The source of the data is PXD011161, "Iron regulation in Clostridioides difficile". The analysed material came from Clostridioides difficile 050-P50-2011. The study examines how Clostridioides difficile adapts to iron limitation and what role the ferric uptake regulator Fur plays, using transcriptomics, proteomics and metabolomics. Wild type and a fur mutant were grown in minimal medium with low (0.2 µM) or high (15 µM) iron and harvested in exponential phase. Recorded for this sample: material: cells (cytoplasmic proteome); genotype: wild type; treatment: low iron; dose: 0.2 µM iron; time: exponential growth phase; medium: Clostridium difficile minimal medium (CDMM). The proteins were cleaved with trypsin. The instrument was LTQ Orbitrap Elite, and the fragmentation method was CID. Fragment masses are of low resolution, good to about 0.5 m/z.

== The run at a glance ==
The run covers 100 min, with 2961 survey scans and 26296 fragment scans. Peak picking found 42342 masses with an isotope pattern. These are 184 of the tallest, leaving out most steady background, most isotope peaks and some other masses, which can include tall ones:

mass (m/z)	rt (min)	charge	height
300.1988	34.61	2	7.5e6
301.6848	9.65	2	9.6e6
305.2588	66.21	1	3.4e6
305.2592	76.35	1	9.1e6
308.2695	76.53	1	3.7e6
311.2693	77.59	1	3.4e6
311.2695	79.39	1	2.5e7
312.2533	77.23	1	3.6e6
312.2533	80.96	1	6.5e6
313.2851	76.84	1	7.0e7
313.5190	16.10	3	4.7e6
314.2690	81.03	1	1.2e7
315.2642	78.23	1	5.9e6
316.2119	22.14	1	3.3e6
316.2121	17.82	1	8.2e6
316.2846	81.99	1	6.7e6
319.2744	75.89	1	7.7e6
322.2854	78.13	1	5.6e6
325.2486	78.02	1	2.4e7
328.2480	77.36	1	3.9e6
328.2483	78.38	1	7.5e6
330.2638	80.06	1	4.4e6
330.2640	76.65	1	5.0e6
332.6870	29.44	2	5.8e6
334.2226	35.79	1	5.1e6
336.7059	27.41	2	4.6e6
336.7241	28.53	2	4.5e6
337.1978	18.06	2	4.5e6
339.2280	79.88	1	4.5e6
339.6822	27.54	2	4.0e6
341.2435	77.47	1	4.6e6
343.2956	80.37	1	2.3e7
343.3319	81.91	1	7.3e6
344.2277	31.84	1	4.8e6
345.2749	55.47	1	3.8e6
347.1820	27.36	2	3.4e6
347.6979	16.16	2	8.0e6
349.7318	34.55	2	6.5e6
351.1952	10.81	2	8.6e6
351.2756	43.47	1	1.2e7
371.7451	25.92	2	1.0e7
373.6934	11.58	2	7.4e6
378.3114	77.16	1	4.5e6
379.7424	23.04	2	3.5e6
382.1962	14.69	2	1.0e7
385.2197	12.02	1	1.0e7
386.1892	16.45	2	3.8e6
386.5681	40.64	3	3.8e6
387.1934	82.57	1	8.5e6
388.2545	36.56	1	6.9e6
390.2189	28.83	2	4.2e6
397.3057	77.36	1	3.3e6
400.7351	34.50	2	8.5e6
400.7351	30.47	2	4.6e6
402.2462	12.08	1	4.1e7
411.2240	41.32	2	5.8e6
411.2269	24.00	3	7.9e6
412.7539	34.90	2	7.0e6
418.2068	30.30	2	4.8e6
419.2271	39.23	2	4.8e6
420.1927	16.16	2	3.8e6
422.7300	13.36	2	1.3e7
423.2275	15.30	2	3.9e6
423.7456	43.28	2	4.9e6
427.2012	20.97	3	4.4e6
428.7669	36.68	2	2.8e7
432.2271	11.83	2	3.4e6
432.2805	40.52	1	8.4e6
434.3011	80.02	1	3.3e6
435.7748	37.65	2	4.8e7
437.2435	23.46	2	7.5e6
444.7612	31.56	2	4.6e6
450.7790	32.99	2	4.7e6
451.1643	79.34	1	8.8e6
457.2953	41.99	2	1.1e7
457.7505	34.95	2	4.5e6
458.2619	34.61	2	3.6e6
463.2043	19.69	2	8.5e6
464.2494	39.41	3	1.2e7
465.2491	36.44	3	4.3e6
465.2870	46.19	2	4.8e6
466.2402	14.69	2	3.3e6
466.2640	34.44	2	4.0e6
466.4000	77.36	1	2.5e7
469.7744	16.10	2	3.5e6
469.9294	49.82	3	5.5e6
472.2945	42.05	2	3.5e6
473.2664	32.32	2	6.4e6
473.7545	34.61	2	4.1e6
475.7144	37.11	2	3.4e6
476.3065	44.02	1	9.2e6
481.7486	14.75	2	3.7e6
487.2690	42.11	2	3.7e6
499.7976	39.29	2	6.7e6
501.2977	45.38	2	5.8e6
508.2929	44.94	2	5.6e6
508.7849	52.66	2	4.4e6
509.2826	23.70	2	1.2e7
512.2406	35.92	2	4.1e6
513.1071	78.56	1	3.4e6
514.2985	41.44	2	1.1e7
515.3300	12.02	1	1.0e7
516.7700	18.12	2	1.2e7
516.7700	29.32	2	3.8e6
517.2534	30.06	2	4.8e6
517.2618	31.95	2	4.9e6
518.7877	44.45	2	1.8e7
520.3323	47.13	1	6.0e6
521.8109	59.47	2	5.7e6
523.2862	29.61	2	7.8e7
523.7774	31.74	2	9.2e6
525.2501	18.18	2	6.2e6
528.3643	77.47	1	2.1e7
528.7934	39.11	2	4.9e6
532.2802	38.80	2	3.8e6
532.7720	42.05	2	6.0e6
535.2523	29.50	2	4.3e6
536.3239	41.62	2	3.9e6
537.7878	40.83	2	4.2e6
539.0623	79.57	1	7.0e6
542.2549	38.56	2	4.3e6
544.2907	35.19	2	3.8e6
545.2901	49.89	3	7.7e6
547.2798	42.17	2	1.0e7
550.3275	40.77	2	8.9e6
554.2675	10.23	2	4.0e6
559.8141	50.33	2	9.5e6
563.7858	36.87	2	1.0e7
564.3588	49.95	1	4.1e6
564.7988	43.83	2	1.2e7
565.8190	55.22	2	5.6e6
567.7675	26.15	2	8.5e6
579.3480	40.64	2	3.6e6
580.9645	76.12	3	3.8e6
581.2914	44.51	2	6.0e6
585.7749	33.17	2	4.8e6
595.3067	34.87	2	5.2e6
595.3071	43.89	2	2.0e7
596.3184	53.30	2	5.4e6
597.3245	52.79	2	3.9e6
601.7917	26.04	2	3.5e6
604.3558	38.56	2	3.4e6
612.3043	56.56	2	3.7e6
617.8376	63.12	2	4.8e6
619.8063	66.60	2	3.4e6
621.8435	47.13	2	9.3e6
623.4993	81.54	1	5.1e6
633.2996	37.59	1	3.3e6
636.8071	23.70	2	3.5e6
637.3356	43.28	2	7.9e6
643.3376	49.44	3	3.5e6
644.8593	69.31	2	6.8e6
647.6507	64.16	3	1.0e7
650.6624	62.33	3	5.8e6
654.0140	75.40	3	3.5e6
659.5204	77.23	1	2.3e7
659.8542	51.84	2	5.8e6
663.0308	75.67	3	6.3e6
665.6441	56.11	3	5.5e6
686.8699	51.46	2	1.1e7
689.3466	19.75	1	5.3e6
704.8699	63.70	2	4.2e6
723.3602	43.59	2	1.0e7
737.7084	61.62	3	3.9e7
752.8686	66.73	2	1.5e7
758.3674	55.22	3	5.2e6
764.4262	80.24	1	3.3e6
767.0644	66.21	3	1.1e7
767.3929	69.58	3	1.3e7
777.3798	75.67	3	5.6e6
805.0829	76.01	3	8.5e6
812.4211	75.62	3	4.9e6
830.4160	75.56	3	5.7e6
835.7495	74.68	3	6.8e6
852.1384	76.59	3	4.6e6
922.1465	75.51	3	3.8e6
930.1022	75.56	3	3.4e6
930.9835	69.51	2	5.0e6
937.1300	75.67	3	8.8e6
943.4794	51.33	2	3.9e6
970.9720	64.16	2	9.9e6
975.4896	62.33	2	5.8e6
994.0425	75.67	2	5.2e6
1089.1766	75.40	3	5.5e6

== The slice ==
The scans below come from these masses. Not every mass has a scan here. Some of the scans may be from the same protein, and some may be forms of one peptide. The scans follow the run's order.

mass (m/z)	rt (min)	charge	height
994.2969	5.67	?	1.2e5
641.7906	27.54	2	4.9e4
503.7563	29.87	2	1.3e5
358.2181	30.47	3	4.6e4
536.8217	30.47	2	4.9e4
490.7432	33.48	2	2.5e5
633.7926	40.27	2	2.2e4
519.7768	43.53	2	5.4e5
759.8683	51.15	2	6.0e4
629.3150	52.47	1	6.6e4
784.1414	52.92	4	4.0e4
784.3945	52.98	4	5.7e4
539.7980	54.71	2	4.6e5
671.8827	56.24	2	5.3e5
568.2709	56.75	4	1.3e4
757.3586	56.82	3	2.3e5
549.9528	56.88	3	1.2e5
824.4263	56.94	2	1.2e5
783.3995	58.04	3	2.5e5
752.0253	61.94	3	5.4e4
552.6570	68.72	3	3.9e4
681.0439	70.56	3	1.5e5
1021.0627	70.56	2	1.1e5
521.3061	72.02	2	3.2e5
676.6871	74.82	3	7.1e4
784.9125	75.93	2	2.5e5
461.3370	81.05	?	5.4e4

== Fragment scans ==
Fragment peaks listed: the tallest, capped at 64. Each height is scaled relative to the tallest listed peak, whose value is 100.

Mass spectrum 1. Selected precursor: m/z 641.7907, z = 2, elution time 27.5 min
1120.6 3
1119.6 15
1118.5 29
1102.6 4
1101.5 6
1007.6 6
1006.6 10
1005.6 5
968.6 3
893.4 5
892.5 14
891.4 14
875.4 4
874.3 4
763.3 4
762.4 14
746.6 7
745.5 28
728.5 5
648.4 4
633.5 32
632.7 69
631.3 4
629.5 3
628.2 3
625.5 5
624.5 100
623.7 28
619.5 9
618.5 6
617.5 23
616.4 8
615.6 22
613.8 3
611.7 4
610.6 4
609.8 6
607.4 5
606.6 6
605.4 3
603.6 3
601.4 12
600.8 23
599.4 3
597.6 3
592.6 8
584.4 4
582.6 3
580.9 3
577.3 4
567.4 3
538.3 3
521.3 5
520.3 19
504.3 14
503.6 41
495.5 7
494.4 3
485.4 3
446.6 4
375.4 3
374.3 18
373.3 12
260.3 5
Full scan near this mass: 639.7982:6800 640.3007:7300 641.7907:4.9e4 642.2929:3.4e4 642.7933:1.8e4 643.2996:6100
Plausible peptides:
- EFNM[Oxidation]QNENLK (confidence 0.99)
Source protein: Chromosome partition protein Smc (smc, Q18BB2)
Interpreted peaks: 260.3 y2 | 373.3 b3-H2O | 374.3 b3-NH3 or y3 | 485.4 y4-H2O | 503.6 y8^2+ | 520.3 b4-H2O | 538.3 b4 | 599.4 y5-H2O | 617.5 y5 | 618.5 y5 13C | 632.7 parent-H2O^2+ | 648.4 b5-H2O | 728.5 y6-NH3 | 745.5 y6 | 746.6 y6 13C | 762.4 b6-H2O | 763.3 b6-H2O 13C | 891.4 b7-H2O | 1006.6 y8 | 1007.6 y8 13C | 1118.5 b9-H2O

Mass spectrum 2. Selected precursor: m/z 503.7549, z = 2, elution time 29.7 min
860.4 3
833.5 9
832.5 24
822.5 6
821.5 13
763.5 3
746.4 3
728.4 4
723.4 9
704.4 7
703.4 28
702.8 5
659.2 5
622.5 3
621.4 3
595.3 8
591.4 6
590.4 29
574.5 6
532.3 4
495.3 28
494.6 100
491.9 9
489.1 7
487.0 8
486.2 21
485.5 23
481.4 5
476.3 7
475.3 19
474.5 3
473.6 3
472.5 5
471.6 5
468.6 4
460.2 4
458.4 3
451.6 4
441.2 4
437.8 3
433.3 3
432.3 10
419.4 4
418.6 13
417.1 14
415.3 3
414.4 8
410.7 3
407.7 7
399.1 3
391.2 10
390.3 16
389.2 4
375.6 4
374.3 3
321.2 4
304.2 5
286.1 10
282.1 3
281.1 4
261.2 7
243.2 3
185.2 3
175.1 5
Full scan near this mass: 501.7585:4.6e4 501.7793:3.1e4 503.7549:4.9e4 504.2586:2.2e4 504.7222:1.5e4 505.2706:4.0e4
Plausible peptides:
- SSELDTINK (confidence 0.99)
Source protein: Chromosome partition protein Smc (smc, Q18BB2)
Interpreted peaks: 175.1 b2 | 243.2 y2-H2O | 261.2 y2 | 286.1 b3-H2O | 304.2 b3 | 374.3 y3 | 389.2 a4 | 417.1 y7^2+ or b4 | 475.3 y4 | 476.3 y4 13C | 494.6 parent-H2O^2+ | 532.3 b5 | 590.4 y5 | 591.4 y5 13C | 703.4 y6 | 704.4 y6 13C | 728.4 b7-H2O | 746.4 b7 | 832.5 y7 | 833.5 y7 13C | 860.4 b8

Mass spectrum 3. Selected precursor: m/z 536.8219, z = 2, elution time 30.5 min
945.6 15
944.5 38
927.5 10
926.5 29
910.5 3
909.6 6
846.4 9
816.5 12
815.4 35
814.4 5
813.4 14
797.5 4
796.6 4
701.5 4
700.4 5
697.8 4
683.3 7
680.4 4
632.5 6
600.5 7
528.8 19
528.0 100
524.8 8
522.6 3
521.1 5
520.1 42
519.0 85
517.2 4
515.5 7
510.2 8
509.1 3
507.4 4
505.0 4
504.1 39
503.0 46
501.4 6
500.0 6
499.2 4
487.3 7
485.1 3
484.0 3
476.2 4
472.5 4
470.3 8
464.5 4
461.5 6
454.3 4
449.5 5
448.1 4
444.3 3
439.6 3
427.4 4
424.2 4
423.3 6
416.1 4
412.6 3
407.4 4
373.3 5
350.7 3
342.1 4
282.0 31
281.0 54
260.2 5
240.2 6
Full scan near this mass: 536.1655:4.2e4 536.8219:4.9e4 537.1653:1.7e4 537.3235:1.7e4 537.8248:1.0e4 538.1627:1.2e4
Plausible peptides:
- KESQINLIK (confidence 0.99)
Source protein: Chromosome partition protein Smc (smc, Q18BB2)
Interpreted peaks: 240.2 b2-H2O | 260.2 y2 | 373.3 y3 | 470.3 y4-NH3 | 487.3 y4 | 528.0 parent-H2O^2+ | 600.5 y5 | 683.3 b6-NH3 | 700.4 b6 | 797.5 y7-H2O | 813.4 b7 | 814.4 b7 13C | 815.4 y7 | 816.5 y7 13C | 909.6 b8-NH3 | 910.5 b8-NH3 13C | 926.5 b8 | 944.5 y8 | 945.6 y8 13C

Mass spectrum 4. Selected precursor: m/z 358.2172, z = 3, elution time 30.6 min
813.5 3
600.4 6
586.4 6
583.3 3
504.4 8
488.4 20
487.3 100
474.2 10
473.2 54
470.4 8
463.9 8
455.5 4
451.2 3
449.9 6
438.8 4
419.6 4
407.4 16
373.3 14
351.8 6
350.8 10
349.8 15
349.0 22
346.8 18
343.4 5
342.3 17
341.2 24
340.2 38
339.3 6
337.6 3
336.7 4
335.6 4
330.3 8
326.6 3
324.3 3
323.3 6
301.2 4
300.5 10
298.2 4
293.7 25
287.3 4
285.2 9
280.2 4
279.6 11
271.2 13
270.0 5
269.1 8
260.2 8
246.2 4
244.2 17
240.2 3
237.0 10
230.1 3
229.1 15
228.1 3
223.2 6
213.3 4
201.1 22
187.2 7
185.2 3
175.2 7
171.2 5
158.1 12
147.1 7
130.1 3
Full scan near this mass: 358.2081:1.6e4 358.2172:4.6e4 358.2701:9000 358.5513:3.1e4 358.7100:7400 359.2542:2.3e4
The same neutral mass as scan 3, at another charge and at about the same time. The peaks in common include that scan's b7, y2, y3, y4 and y5.
Plausible peptides:
- KESQINLIK (confidence 0.99)
Source protein: Chromosome partition protein Smc (smc, Q18BB2)
Interpreted peaks: 147.1 y1 | 237.0 b4^2+ | 240.2 b2-H2O | 244.2 y4^2+ | 260.2 y2 | 293.7 b5^2+ | 300.5 y5^2+ | 373.3 y3 | 407.4 b7^2+ | 463.9 b8^2+ or y8-H2O^2+ | 473.2 b4 or y8^2+ | 487.3 y4 | 488.4 y4 13C | 586.4 b5 | 600.4 y5 | 813.5 b7

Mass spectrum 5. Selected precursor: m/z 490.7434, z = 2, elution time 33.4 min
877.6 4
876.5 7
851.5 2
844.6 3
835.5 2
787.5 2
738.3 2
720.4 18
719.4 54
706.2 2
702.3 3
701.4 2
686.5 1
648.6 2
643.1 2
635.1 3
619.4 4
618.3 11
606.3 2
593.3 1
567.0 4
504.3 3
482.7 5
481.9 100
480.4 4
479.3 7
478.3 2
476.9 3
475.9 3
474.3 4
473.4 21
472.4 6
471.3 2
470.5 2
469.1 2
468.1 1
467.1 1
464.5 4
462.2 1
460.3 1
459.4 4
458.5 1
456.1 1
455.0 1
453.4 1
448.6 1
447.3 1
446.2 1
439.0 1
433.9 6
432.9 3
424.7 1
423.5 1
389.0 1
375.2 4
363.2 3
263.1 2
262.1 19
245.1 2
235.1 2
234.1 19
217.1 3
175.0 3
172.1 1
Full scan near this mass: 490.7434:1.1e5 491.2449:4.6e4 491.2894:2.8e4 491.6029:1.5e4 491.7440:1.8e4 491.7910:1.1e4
Plausible peptides:
- NFTNEISR (confidence 0.99)
Source protein: Chromosome partition protein Smc (smc, Q18BB2)
Interpreted peaks: 175.0 y1 | 234.1 a2 | 262.1 y2 or b2 | 363.2 b3 | 375.2 y3 | 481.9 parent-H2O^2+ | 504.3 y4 | 606.3 b5 | 618.3 y5 | 619.4 y5 13C | 719.4 y6 | 720.4 y6 13C

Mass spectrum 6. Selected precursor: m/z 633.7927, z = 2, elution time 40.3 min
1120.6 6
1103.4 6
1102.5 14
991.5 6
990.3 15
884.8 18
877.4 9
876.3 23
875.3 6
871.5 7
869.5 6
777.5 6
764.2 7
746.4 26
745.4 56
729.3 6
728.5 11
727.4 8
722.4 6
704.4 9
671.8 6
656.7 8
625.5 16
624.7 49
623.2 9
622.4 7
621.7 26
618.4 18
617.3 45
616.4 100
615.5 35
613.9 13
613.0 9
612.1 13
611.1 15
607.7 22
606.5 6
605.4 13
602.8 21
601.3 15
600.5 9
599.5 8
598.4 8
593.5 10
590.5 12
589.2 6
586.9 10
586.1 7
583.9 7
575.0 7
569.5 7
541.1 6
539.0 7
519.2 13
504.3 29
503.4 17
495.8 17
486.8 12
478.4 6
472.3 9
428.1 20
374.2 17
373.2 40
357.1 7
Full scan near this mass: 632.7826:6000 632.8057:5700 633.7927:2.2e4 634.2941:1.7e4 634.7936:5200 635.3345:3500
Compared with scan 1, the neutral mass is about 16.00 Da lighter. The peaks in common include scan 1's y5 and y6. Shifted by that mass, divided by the ion's charge: that scan's y8^2+ to 495.8.
Plausible peptides:
- EFNMQNENLK (confidence 0.99)
Source protein: Chromosome partition protein Smc (smc, Q18BB2)
Interpreted peaks: 357.1 y3-NH3 | 373.2 b3-H2O or y6^2+ | 495.8 y8^2+ | 503.4 y4 | 504.3 b4-H2O | 569.5 y9^2+ | 617.3 y5 | 618.4 y5 13C | 624.7 parent-H2O^2+ | 727.4 y6-H2O | 745.4 y6 | 764.2 b6 | 875.3 b7-H2O | 876.3 y7 or b7-NH3 | 990.3 y8 or b8-NH3 | 1102.5 b9-H2O

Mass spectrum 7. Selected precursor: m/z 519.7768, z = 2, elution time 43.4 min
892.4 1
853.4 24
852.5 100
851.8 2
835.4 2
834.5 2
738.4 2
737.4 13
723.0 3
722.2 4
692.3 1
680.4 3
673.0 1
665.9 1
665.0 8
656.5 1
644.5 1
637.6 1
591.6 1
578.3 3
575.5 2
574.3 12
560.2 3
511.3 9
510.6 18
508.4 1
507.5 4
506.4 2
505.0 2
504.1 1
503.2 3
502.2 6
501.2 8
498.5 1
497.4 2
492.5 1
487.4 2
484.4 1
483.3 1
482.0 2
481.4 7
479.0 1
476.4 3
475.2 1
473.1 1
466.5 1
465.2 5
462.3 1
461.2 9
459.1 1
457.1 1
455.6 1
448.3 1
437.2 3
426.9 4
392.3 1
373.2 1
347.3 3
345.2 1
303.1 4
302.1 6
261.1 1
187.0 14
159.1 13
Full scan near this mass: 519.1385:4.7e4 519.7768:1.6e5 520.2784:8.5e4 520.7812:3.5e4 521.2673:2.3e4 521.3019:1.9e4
Plausible peptides:
- SVDYINSIK (confidence 0.99)
Source protein: Chromosome partition protein Smc (smc, Q18BB2)
Interpreted peaks: 159.1 a2 | 187.0 b2 | 302.1 b3 | 347.3 y3 | 426.9 y7^2+ | 437.2 a4 | 461.2 y4 | 462.3 y4 13C | 465.2 b4 | 476.4 y8^2+ | 510.6 parent-H2O^2+ | 560.2 b5-H2O | 574.3 y5 | 575.5 y5 13C | 578.3 b5 | 737.4 y6 | 738.4 y6 13C | 835.4 y7-NH3 | 852.5 y7 | 853.4 y7 13C

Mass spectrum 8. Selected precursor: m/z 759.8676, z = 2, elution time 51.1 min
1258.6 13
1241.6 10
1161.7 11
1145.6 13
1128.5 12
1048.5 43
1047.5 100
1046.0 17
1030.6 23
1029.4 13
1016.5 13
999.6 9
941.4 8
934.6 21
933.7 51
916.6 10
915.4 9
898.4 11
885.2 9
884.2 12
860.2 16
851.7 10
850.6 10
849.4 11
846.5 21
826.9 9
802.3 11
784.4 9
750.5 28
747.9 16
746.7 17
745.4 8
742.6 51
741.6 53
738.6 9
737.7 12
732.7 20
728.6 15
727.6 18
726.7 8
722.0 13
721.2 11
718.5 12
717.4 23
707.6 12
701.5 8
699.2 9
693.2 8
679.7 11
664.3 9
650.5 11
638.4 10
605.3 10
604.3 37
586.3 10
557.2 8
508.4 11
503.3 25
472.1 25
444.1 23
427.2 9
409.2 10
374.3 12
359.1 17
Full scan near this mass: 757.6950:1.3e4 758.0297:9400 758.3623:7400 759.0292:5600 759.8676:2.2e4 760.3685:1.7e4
Plausible peptides:
- DENINSEITELNK (confidence 0.99)
Source protein: Chromosome partition protein Smc (smc, Q18BB2)
Interpreted peaks: 359.1 b3 | 374.3 y3 | 444.1 a4 | 472.1 b4 | 503.3 y4 | 586.3 b5 | 604.3 y5 | 605.3 y5 13C | 717.4 y6 | 718.5 y6 13C | 784.4 b7-H2O | 802.3 b7 | 846.5 y7 | 898.4 b8-NH3 | 915.4 b8 | 933.7 y8 | 934.6 y8 13C | 1016.5 b9 | 1047.5 y9 | 1048.5 y9 13C | 1128.5 b10-NH3 | 1145.6 b10 | 1241.6 b11-NH3 | 1258.6 b11

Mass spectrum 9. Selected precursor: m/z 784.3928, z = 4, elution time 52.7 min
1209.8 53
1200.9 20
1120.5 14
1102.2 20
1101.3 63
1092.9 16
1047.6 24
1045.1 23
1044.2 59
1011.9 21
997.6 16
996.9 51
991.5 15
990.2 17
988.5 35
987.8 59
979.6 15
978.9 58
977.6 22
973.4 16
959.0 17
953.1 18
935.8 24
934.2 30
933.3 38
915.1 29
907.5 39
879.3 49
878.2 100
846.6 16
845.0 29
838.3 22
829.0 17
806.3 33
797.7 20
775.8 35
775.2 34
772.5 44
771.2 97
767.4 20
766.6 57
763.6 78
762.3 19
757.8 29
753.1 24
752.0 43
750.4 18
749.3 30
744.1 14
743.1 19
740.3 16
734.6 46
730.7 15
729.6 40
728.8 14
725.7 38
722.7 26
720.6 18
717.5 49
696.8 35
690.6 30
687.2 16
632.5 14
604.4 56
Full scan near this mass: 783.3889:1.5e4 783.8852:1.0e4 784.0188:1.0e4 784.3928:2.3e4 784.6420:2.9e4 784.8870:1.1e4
Plausible peptides:
- LSTLNANKENM[Oxidation]NIRDENINSEITELNK with an M+1 precursor (confidence 0.80)
Source protein: Chromosome partition protein Smc (smc, Q18BB2), if the peptide is right
Interpreted peaks: 604.4 y5 | 717.5 y6 | 734.6 b19^3+ | 763.6 b20^3+ | 838.3 y14^2+ | 846.6 y7 | 933.3 y8 | 987.8 b17^2+ | 996.9 b26^3+ | 1044.2 b18^2+ | 1047.6 y9 | 1101.3 b19^2+

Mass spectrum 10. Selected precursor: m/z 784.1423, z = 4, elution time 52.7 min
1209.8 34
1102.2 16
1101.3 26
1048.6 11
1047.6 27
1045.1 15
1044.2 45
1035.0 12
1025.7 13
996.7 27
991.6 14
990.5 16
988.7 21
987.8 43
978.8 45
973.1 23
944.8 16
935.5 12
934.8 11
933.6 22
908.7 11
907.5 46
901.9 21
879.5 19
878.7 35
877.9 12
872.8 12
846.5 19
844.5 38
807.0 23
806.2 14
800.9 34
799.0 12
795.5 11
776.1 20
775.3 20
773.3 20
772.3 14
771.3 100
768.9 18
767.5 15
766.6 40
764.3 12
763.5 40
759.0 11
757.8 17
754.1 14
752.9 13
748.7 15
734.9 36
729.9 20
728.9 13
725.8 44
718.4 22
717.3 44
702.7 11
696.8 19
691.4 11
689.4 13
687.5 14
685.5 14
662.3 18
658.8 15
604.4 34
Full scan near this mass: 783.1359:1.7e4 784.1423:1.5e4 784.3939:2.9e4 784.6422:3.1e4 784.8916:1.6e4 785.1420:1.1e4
Relative to scan 8, this peptide measures about 1614.82 Da heavier. Shared peaks include that scan's y5, y6, y7, y8 and y9.
Plausible peptides:
- LSTLNANKENM[Oxidation]NIRDENINSEITELNK (confidence 0.99)
Source protein: Chromosome partition protein Smc (smc, Q18BB2)
Interpreted peaks: 604.4 y5 | 717.3 y6 | 718.4 y6 13C | 763.5 b20^3+ | 844.5 b22^3+ | 846.5 y7 | 907.5 y23^3+ | 933.6 y8 | 934.8 y8 13C | 978.8 y25^3+ or b17-H2O^2+ | 987.8 b17^2+ | 1044.2 b18^2+ | 1047.6 y9 | 1048.6 y9 13C | 1101.3 b19^2+

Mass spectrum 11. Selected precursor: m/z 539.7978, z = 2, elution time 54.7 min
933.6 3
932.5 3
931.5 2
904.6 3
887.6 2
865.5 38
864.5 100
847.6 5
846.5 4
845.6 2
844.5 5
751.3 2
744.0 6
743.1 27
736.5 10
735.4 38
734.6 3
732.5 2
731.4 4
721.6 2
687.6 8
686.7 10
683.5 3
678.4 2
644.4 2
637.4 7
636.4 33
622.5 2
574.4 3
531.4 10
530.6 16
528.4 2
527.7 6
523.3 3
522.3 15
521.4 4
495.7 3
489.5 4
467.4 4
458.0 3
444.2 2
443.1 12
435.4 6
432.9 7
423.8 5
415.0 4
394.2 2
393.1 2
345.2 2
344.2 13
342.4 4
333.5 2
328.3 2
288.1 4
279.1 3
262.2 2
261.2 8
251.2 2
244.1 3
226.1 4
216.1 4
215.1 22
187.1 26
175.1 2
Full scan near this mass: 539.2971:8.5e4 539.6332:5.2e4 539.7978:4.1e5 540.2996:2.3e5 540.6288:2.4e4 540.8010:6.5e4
Plausible peptides:
- TLEVNSFIR (confidence 0.99)
Source protein: Chromosome partition protein Smc (smc, Q18BB2)
Interpreted peaks: 175.1 y1 | 187.1 a2 | 215.1 b2 | 288.1 y2 | 344.2 b3 | 432.9 y7^2+ | 435.4 y3 | 443.1 b4 | 444.2 b4 13C | 522.3 y4 | 523.3 y4 13C | 530.6 parent-H2O^2+ | 636.4 y5 | 637.4 y5 13C | 644.4 b6 | 735.4 y6 | 736.5 y6 13C | 846.5 y7-H2O | 864.5 y7 | 865.5 y7 13C | 904.6 b8

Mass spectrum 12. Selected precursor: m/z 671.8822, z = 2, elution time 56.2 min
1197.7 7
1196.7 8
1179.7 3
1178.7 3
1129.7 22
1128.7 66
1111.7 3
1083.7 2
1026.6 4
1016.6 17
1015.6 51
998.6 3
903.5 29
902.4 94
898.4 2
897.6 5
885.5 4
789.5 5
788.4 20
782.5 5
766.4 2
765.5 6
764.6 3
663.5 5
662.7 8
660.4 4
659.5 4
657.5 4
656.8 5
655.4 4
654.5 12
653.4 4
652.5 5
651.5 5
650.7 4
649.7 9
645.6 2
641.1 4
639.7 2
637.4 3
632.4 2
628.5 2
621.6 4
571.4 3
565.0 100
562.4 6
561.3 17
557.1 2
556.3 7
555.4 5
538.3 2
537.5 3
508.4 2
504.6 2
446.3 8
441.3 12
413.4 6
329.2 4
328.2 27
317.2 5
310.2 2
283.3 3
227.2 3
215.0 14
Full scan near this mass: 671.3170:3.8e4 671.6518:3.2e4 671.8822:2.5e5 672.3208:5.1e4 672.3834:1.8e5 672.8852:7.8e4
Plausible peptides:
- TILINNIDEGIK (confidence 0.99)
Source protein: Chromosome partition protein Smc (smc, Q18BB2)
Interpreted peaks: 215.0 b2 | 310.2 b3-H2O | 317.2 y3 | 328.2 b3 | 413.4 a4 | 441.3 b4 | 446.3 y4 | 537.5 b5-H2O | 555.4 b5 | 561.3 y5 | 562.4 y5 13C | 565.0 y10^2+ | 652.5 b6-NH3 | 765.5 b7-NH3 | 766.4 b7-NH3 13C | 782.5 b7 | 788.4 y7 | 789.5 y7 13C | 885.5 y8-NH3 | 897.6 b8 | 898.4 b8 13C | 902.4 y8 | 903.5 y8 13C | 1015.6 y9 | 1016.6 y9 13C | 1026.6 b9 | 1083.7 b10 | 1111.7 y10-NH3 | 1128.7 y10 | 1129.7 y10 13C | 1178.7 b11-H2O | 1179.7 b11-NH3 | 1196.7 b11 | 1197.7 b11 13C

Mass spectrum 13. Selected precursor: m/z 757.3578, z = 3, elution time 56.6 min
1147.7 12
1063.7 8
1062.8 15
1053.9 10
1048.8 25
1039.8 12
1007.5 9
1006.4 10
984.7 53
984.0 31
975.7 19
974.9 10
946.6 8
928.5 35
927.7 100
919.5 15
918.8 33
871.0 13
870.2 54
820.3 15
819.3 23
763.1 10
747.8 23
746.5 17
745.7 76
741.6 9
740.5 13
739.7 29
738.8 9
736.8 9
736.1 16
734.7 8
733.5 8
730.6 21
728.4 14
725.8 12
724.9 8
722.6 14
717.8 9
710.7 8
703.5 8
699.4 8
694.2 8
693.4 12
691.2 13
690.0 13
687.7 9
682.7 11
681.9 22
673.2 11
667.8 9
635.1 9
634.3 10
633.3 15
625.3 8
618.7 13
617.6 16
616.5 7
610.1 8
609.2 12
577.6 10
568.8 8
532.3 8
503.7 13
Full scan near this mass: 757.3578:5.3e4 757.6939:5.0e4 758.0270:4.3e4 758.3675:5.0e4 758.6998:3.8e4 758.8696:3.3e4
Plausible peptides:
- SSELDTINKEFNM[Oxidation]QNENLK (confidence 0.99)
Source protein: Chromosome partition protein Smc (smc, Q18BB2)
Interpreted peaks: 532.3 b5 | 577.6 y9^2+ | 617.6 y5 | 690.0 b12^2+ | 745.7 y6 | 763.1 y12^2+ | 870.2 y14^2+ | 918.8 y15-H2O^2+ | 927.7 y15^2+ | 984.0 y16^2+ | 1006.4 b17^2+ or y8 | 1048.8 y17^2+ | 1062.8 b18^2+

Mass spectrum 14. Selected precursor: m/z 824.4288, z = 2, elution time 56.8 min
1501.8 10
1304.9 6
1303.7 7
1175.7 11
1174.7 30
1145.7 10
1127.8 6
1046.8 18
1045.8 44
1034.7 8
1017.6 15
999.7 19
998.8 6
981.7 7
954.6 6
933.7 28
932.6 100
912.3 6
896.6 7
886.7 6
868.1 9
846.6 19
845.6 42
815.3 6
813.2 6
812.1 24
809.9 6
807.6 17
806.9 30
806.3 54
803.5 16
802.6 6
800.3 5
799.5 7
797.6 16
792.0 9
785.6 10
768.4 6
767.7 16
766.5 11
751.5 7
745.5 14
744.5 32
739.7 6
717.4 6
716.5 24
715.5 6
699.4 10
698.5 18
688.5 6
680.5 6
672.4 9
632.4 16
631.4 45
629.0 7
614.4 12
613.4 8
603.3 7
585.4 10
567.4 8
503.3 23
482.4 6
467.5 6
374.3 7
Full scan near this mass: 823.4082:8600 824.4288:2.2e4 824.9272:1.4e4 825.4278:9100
Plausible peptides:
- LSGSEELSTLQENIK (confidence 0.99)
Source protein: Chromosome partition protein Smc (smc, Q18BB2)
Interpreted peaks: 374.3 y3 | 503.3 y4 | 585.4 b6-H2O | 603.3 b6 | 613.4 y5-H2O | 614.4 y5-NH3 | 631.4 y5 | 632.4 y5 13C | 688.5 a7 | 698.5 b7-H2O | 699.4 b7-H2O 13C | 715.5 y13-H2O^2+ | 716.5 b7 | 717.4 b7 13C | 744.5 y6 | 745.5 y6 13C | 803.5 b8 | 845.6 y7 | 846.6 y7 13C | 932.6 y8 | 933.7 y8 13C | 1017.6 b10 | 1045.8 y9 | 1046.8 y9 13C | 1145.7 b11 | 1174.7 y10 | 1175.7 y10 13C | 1303.7 y11 | 1304.9 y11 13C | 1501.8 b14

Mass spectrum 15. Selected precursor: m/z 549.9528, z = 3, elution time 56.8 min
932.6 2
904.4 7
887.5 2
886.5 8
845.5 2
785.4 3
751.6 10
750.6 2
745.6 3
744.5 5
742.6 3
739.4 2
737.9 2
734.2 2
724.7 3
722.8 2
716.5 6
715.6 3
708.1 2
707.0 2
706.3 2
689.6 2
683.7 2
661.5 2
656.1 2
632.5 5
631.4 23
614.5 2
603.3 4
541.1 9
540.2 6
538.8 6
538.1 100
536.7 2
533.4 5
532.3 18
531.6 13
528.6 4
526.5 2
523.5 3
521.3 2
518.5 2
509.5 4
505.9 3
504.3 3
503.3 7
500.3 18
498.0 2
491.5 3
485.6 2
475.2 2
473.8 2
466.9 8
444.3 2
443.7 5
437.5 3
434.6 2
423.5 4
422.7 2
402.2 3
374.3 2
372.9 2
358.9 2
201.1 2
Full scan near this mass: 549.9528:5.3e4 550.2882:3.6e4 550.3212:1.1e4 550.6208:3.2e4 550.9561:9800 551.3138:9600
The same neutral mass as scan 14, in a different charge state and at about the same time. Recurring here: scan 14's b6, b7, y3, y4, y5, y6 and y7.
Plausible peptides:
- LSGSEELSTLQENIK (confidence 0.99)
Source protein: Chromosome partition protein Smc (smc, Q18BB2)
Interpreted peaks: 374.3 y3 | 402.2 b8^2+ | 466.9 y8^2+ | 500.3 b10-H2O^2+ | 503.3 y4 | 504.3 y4 13C | 523.5 y9^2+ | 603.3 b6 | 631.4 y5 | 632.5 y5 13C | 716.5 b7 | 744.5 y6 | 745.6 y6 13C | 751.6 b14^2+ | 785.4 b8-H2O | 845.5 y7 | 904.4 b9

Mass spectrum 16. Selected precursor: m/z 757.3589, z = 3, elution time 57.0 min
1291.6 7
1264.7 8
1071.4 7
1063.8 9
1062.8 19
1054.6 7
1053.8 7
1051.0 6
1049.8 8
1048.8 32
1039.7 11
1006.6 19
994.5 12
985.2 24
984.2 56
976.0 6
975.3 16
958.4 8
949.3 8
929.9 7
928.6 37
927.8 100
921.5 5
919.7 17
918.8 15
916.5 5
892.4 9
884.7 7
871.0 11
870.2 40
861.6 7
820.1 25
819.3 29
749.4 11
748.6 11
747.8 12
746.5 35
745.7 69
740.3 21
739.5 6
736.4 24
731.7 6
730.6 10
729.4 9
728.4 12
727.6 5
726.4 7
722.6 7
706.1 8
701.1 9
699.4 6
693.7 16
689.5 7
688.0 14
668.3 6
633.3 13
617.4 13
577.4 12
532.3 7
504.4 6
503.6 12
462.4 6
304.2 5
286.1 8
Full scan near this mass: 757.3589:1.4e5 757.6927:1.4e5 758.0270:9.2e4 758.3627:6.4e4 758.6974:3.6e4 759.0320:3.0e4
Same precursor as scan 13 and at about the same time. Shared peaks include scan 13's b18^2+, y5, y6, y9^2+, y14^2+, y15^2+, y16^2+ and y17^2+.
Plausible peptides:
- SSELDTINKEFNM[Oxidation]QNENLK (confidence 0.99)
Source protein: Chromosome partition protein Smc (smc, Q18BB2)
Interpreted peaks: 286.1 b3-H2O | 304.2 b3 | 532.3 b5 | 577.4 y9^2+ | 617.4 y5 | 633.3 b6 or b11^2+ | 706.1 y11^2+ | 745.7 y6 | 819.3 y13^2+ or b14-NH3^2+ | 870.2 y14^2+ | 884.7 b15^2+ | 892.4 y7 | 927.8 y15^2+ | 949.3 b16^2+ | 975.3 y16-H2O^2+ | 984.2 y16^2+ | 1006.6 y8 | 1039.7 y17-H2O^2+ | 1048.8 y17^2+ | 1053.8 b18-H2O^2+ | 1062.8 b18^2+ | 1264.7 b11

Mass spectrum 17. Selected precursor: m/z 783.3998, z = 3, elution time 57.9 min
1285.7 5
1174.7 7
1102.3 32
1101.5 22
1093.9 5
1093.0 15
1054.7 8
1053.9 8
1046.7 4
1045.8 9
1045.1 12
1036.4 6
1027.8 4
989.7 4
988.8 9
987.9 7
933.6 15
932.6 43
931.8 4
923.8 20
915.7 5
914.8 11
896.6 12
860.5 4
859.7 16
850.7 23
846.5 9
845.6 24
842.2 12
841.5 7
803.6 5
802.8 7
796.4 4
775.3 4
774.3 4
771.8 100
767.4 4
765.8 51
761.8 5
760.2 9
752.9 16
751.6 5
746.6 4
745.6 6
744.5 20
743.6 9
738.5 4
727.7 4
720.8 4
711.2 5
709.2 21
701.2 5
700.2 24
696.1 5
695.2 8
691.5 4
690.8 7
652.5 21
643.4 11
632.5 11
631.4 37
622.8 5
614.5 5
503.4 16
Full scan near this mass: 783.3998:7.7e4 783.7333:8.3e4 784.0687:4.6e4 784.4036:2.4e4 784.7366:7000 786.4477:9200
Against scan 14, this peptide measures about 700.33 Da heavier. Recurring here: that scan's y4, y5, y6, y7 and y8.
Plausible peptides:
- ELESNKLSGSEELSTLQENIK (confidence 0.99)
Source protein: Chromosome partition protein Smc (smc, Q18BB2)
Interpreted peaks: 503.4 y4 | 631.4 y5 | 632.5 y5 13C | 643.4 b12-H2O^2+ or y11-H2O^2+ | 652.5 y11^2+ or b12^2+ | 709.2 b13^2+ | 743.6 b14-H2O^2+ | 744.5 y6 | 745.6 y6 13C | 845.6 y7 | 846.5 y7 13C | 850.7 b16-H2O^2+ | 859.7 b16^2+ | 923.8 b17^2+ | 932.6 y8 | 933.6 y8 13C

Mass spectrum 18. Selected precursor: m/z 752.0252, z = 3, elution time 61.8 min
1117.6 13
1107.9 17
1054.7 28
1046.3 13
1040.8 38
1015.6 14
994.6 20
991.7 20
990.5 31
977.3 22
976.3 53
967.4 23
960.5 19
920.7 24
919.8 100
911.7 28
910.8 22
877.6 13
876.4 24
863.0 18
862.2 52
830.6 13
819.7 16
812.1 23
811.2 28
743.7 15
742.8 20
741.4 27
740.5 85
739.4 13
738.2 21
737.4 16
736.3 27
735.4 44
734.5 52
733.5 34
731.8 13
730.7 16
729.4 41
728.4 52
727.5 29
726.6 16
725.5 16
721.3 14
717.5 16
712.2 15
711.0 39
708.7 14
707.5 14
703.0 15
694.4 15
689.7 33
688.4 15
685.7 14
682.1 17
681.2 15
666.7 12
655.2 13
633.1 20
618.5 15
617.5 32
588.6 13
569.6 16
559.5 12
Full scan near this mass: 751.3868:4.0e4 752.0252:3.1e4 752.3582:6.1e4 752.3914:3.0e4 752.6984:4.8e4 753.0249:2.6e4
Against scan 13, this peptide measures about 16.00 Da lighter. The peaks in common include scan 13's b12^2+ and y5. Moved by the same mass, divided by the ion's charge: scan 13's b18^2+ to 1054.7, y14^2+ to 862.2, y15^2+ to 919.8, y16^2+ to 976.3, y17^2+ to 1040.8.
Plausible peptides:
- SSELDTINKEFNMQNENLK (confidence 0.99)
Source protein: Chromosome partition protein Smc (smc, Q18BB2)
Interpreted peaks: 559.5 b10^2+ | 617.5 y5 | 618.5 y5 13C | 689.7 b12^2+ | 728.4 b7-H2O or y6-NH3 | 819.7 b14^2+ | 862.2 y14^2+ | 876.4 y7 or b15^2+ | 919.8 y15^2+ | 976.3 y16^2+ | 990.5 y8 | 991.7 y8 13C | 1040.8 y17^2+ | 1054.7 b18^2+ | 1117.6 b10

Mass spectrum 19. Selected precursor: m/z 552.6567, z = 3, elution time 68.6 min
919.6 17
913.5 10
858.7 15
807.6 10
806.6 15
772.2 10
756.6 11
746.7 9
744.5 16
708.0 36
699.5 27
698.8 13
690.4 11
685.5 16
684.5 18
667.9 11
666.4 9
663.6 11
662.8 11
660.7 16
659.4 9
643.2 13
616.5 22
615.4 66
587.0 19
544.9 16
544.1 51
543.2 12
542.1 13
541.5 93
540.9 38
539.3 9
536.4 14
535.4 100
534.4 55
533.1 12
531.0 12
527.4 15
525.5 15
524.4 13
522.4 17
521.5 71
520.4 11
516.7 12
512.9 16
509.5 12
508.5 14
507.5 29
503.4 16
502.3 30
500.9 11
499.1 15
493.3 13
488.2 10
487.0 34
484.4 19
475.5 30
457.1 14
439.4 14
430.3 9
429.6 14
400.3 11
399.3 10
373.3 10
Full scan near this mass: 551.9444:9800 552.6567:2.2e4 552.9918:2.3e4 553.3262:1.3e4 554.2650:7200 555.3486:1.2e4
Plausible peptides:
- IKLESLNNEIELLK (confidence 0.99)
Source protein: Chromosome partition protein Smc (smc, Q18BB2)
Interpreted peaks: 373.3 y3 | 457.1 b8^2+ | 484.4 b4 | 487.0 y8^2+ | 502.3 y4 | 521.5 b9^2+ | 587.0 y10^2+ | 615.4 y5 | 616.5 y5 13C | 684.5 b6 | 708.0 y12^2+ | 744.5 y6 | 772.2 y13^2+

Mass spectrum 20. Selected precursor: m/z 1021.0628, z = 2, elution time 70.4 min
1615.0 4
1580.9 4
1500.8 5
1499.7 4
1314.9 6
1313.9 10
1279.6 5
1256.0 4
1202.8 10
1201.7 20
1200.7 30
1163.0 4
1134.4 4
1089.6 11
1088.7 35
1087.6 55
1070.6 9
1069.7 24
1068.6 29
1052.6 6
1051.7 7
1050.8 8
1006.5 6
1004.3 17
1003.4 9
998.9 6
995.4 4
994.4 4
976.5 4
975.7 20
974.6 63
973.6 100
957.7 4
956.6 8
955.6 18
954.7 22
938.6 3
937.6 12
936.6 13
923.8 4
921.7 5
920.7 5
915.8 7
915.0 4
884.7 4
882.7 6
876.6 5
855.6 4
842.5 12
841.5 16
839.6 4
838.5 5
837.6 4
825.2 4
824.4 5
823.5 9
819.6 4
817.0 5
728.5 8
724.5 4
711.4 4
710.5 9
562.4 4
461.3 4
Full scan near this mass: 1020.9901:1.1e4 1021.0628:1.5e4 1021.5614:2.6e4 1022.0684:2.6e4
Plausible peptides:
- IVTLDGEILNPGGSLTGGSLK (confidence 0.99)
Source protein: Chromosome partition protein Smc (smc, Q18BB2)
Interpreted peaks: 461.3 y5 | 562.4 y6 | 710.5 b7-H2O | 728.5 b7 | 823.5 b8-H2O | 824.4 b8-H2O 13C | 841.5 b8 | 876.6 y10 | 936.6 b9-H2O | 954.7 b9 | 973.6 y11 | 974.6 y11 13C | 1050.8 b10-H2O | 1068.6 b10 | 1069.7 b10 13C | 1087.6 y12 | 1088.7 y12 13C | 1200.7 y13 | 1201.7 y13 13C | 1313.9 y14 | 1314.9 y14 13C | 1580.9 b16 | 1615.0 y17

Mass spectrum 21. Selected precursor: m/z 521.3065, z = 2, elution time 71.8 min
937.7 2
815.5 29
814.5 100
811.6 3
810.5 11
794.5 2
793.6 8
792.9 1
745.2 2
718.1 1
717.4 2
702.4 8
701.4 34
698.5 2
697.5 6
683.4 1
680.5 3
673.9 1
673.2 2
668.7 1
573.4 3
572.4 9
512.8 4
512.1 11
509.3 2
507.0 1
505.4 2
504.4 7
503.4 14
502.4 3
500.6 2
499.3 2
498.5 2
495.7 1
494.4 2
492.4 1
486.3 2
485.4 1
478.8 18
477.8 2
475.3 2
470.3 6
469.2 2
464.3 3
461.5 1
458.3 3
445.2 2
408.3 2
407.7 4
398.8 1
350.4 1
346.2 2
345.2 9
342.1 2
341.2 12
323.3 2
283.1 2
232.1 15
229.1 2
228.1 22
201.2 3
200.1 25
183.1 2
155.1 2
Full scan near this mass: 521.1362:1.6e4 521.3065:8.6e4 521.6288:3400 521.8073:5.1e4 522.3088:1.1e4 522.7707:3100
Plausible peptides:
- NIIENILGR (confidence 0.99)
Source protein: Chromosome partition protein Smc (smc, Q18BB2)
Interpreted peaks: 200.1 a2 | 228.1 b2 | 232.1 y2 | 341.2 b3 | 345.2 y3 | 407.7 y7^2+ | 458.3 y4 | 464.3 y8^2+ | 470.3 b4 | 512.1 parent-H2O^2+ | 572.4 y5 | 573.4 y5 13C | 680.5 b6-NH3 | 697.5 b6 | 698.5 b6 13C | 701.4 y6 | 702.4 y6 13C | 793.6 b7-NH3 | 794.5 b7-NH3 13C | 810.5 b7 | 811.6 b7 13C | 814.5 y7 | 815.5 y7 13C

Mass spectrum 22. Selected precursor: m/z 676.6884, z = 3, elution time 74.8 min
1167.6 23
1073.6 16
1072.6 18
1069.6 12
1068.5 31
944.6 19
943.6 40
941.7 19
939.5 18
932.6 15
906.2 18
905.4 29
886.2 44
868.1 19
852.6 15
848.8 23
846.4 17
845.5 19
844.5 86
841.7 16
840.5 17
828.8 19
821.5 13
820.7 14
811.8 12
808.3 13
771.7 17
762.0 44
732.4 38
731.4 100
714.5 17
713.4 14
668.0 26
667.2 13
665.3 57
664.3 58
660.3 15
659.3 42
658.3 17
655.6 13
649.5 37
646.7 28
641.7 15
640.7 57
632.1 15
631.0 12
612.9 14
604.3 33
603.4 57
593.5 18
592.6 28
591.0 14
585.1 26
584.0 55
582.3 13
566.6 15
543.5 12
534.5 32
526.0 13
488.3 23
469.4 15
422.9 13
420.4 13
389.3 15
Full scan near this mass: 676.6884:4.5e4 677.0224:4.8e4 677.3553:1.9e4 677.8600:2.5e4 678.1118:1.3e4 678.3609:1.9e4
Plausible peptides:
- QEDINKEVEVLQDVIEK (confidence 0.99)
Source protein: Chromosome partition protein Smc (smc, Q18BB2)
Interpreted peaks: 389.3 y3 | 422.9 y7^2+ | 488.3 y4 | 543.5 b9^2+ | 603.4 y5 | 649.5 b11^2+ | 713.4 b12^2+ or y6-H2O | 731.4 y6 | 732.4 y6 13C | 762.0 b13-H2O^2+ | 820.7 b14^2+ | 828.8 y14^2+ | 844.5 y7 | 845.5 y7 13C | 868.1 b15-H2O^2+ | 886.2 y15^2+ | 932.6 b16-H2O^2+ | 941.7 b16^2+ or y16-H2O^2+ | 943.6 y8 | 944.6 y8 13C | 1072.6 y9

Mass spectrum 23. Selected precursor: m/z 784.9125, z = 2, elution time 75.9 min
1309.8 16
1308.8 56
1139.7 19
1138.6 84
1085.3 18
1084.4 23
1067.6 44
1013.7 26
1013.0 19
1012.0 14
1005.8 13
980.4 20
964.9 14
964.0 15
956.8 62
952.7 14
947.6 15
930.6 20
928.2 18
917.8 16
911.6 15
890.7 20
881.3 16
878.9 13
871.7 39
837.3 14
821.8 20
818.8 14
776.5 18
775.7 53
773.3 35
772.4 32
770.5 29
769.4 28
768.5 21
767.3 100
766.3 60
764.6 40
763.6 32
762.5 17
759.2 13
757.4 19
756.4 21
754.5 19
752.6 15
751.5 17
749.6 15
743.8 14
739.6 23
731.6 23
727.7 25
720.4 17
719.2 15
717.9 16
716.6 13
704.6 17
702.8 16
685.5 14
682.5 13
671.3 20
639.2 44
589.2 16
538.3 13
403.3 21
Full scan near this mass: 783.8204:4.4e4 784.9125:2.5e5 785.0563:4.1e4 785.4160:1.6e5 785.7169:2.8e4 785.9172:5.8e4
Plausible peptides:
- FIGIASDLITFDEK (confidence 0.99)
Source protein: Chromosome partition protein Smc (smc, Q18BB2)
Interpreted peaks: 403.3 a4 | 538.3 y4 | 639.2 y5 | 704.6 b7 | 775.7 parent-H2O^2+ | 930.6 b9 | 980.4 y8 | 1013.7 b10-H2O | 1067.6 y9 | 1138.6 y10 | 1139.7 y10 13C | 1308.8 y12 | 1309.8 y12 13C

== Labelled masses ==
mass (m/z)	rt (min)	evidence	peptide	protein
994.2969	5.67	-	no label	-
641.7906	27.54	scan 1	EFNM[Oxidation]QNENLK	smc
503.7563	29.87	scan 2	SSELDTINK	smc
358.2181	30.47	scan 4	KESQINLIK	smc
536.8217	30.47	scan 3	KESQINLIK	smc
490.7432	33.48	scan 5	NFTNEISR	smc
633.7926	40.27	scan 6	EFNMQNENLK	smc
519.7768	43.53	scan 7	SVDYINSIK	smc
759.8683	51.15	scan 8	DENINSEITELNK	smc
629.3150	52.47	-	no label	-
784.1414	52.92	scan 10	LSTLNANKENM[Oxidation]NIRDENINSEITELNK	smc
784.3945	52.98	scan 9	LSTLNANKENM[Oxidation]NIRDENINSEITELNK with an M+1 precursor (uncertain)	smc, if the peptide is right
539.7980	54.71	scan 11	TLEVNSFIR	smc
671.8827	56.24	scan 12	TILINNIDEGIK	smc
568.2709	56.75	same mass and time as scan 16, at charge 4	SSELDTINKEFNM[Oxidation]QNENLK	smc
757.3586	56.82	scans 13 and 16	SSELDTINKEFNM[Oxidation]QNENLK	smc
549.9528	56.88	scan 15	LSGSEELSTLQENIK	smc
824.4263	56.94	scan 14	LSGSEELSTLQENIK	smc
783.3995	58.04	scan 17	ELESNKLSGSEELSTLQENIK	smc
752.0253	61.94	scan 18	SSELDTINKEFNMQNENLK	smc
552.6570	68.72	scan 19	IKLESLNNEIELLK	smc
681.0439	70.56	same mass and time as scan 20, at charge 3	IVTLDGEILNPGGSLTGGSLK	smc
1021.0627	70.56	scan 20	IVTLDGEILNPGGSLTGGSLK	smc
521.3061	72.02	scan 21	NIIENILGR	smc
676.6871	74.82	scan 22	QEDINKEVEVLQDVIEK	smc
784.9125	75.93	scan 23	FIGIASDLITFDEK	smc
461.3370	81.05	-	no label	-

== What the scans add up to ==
- Scans 1, 2, 3, 4, 5, 6, 7, 8, 10, 11, 12, 13, 14, 15, 16, 17, 18, 19, 20, 21, 22 and 23: 17 peptides of Chromosome partition protein Smc (smc, Q18BB2). These scans cover residues 224-232, 269-294, 300-308, 313-320, 341-361, 372-385, 402-428, 434-452, 598-611, 614-634 and 645-665 of its 1184 residues. Scan 9 may belong here too.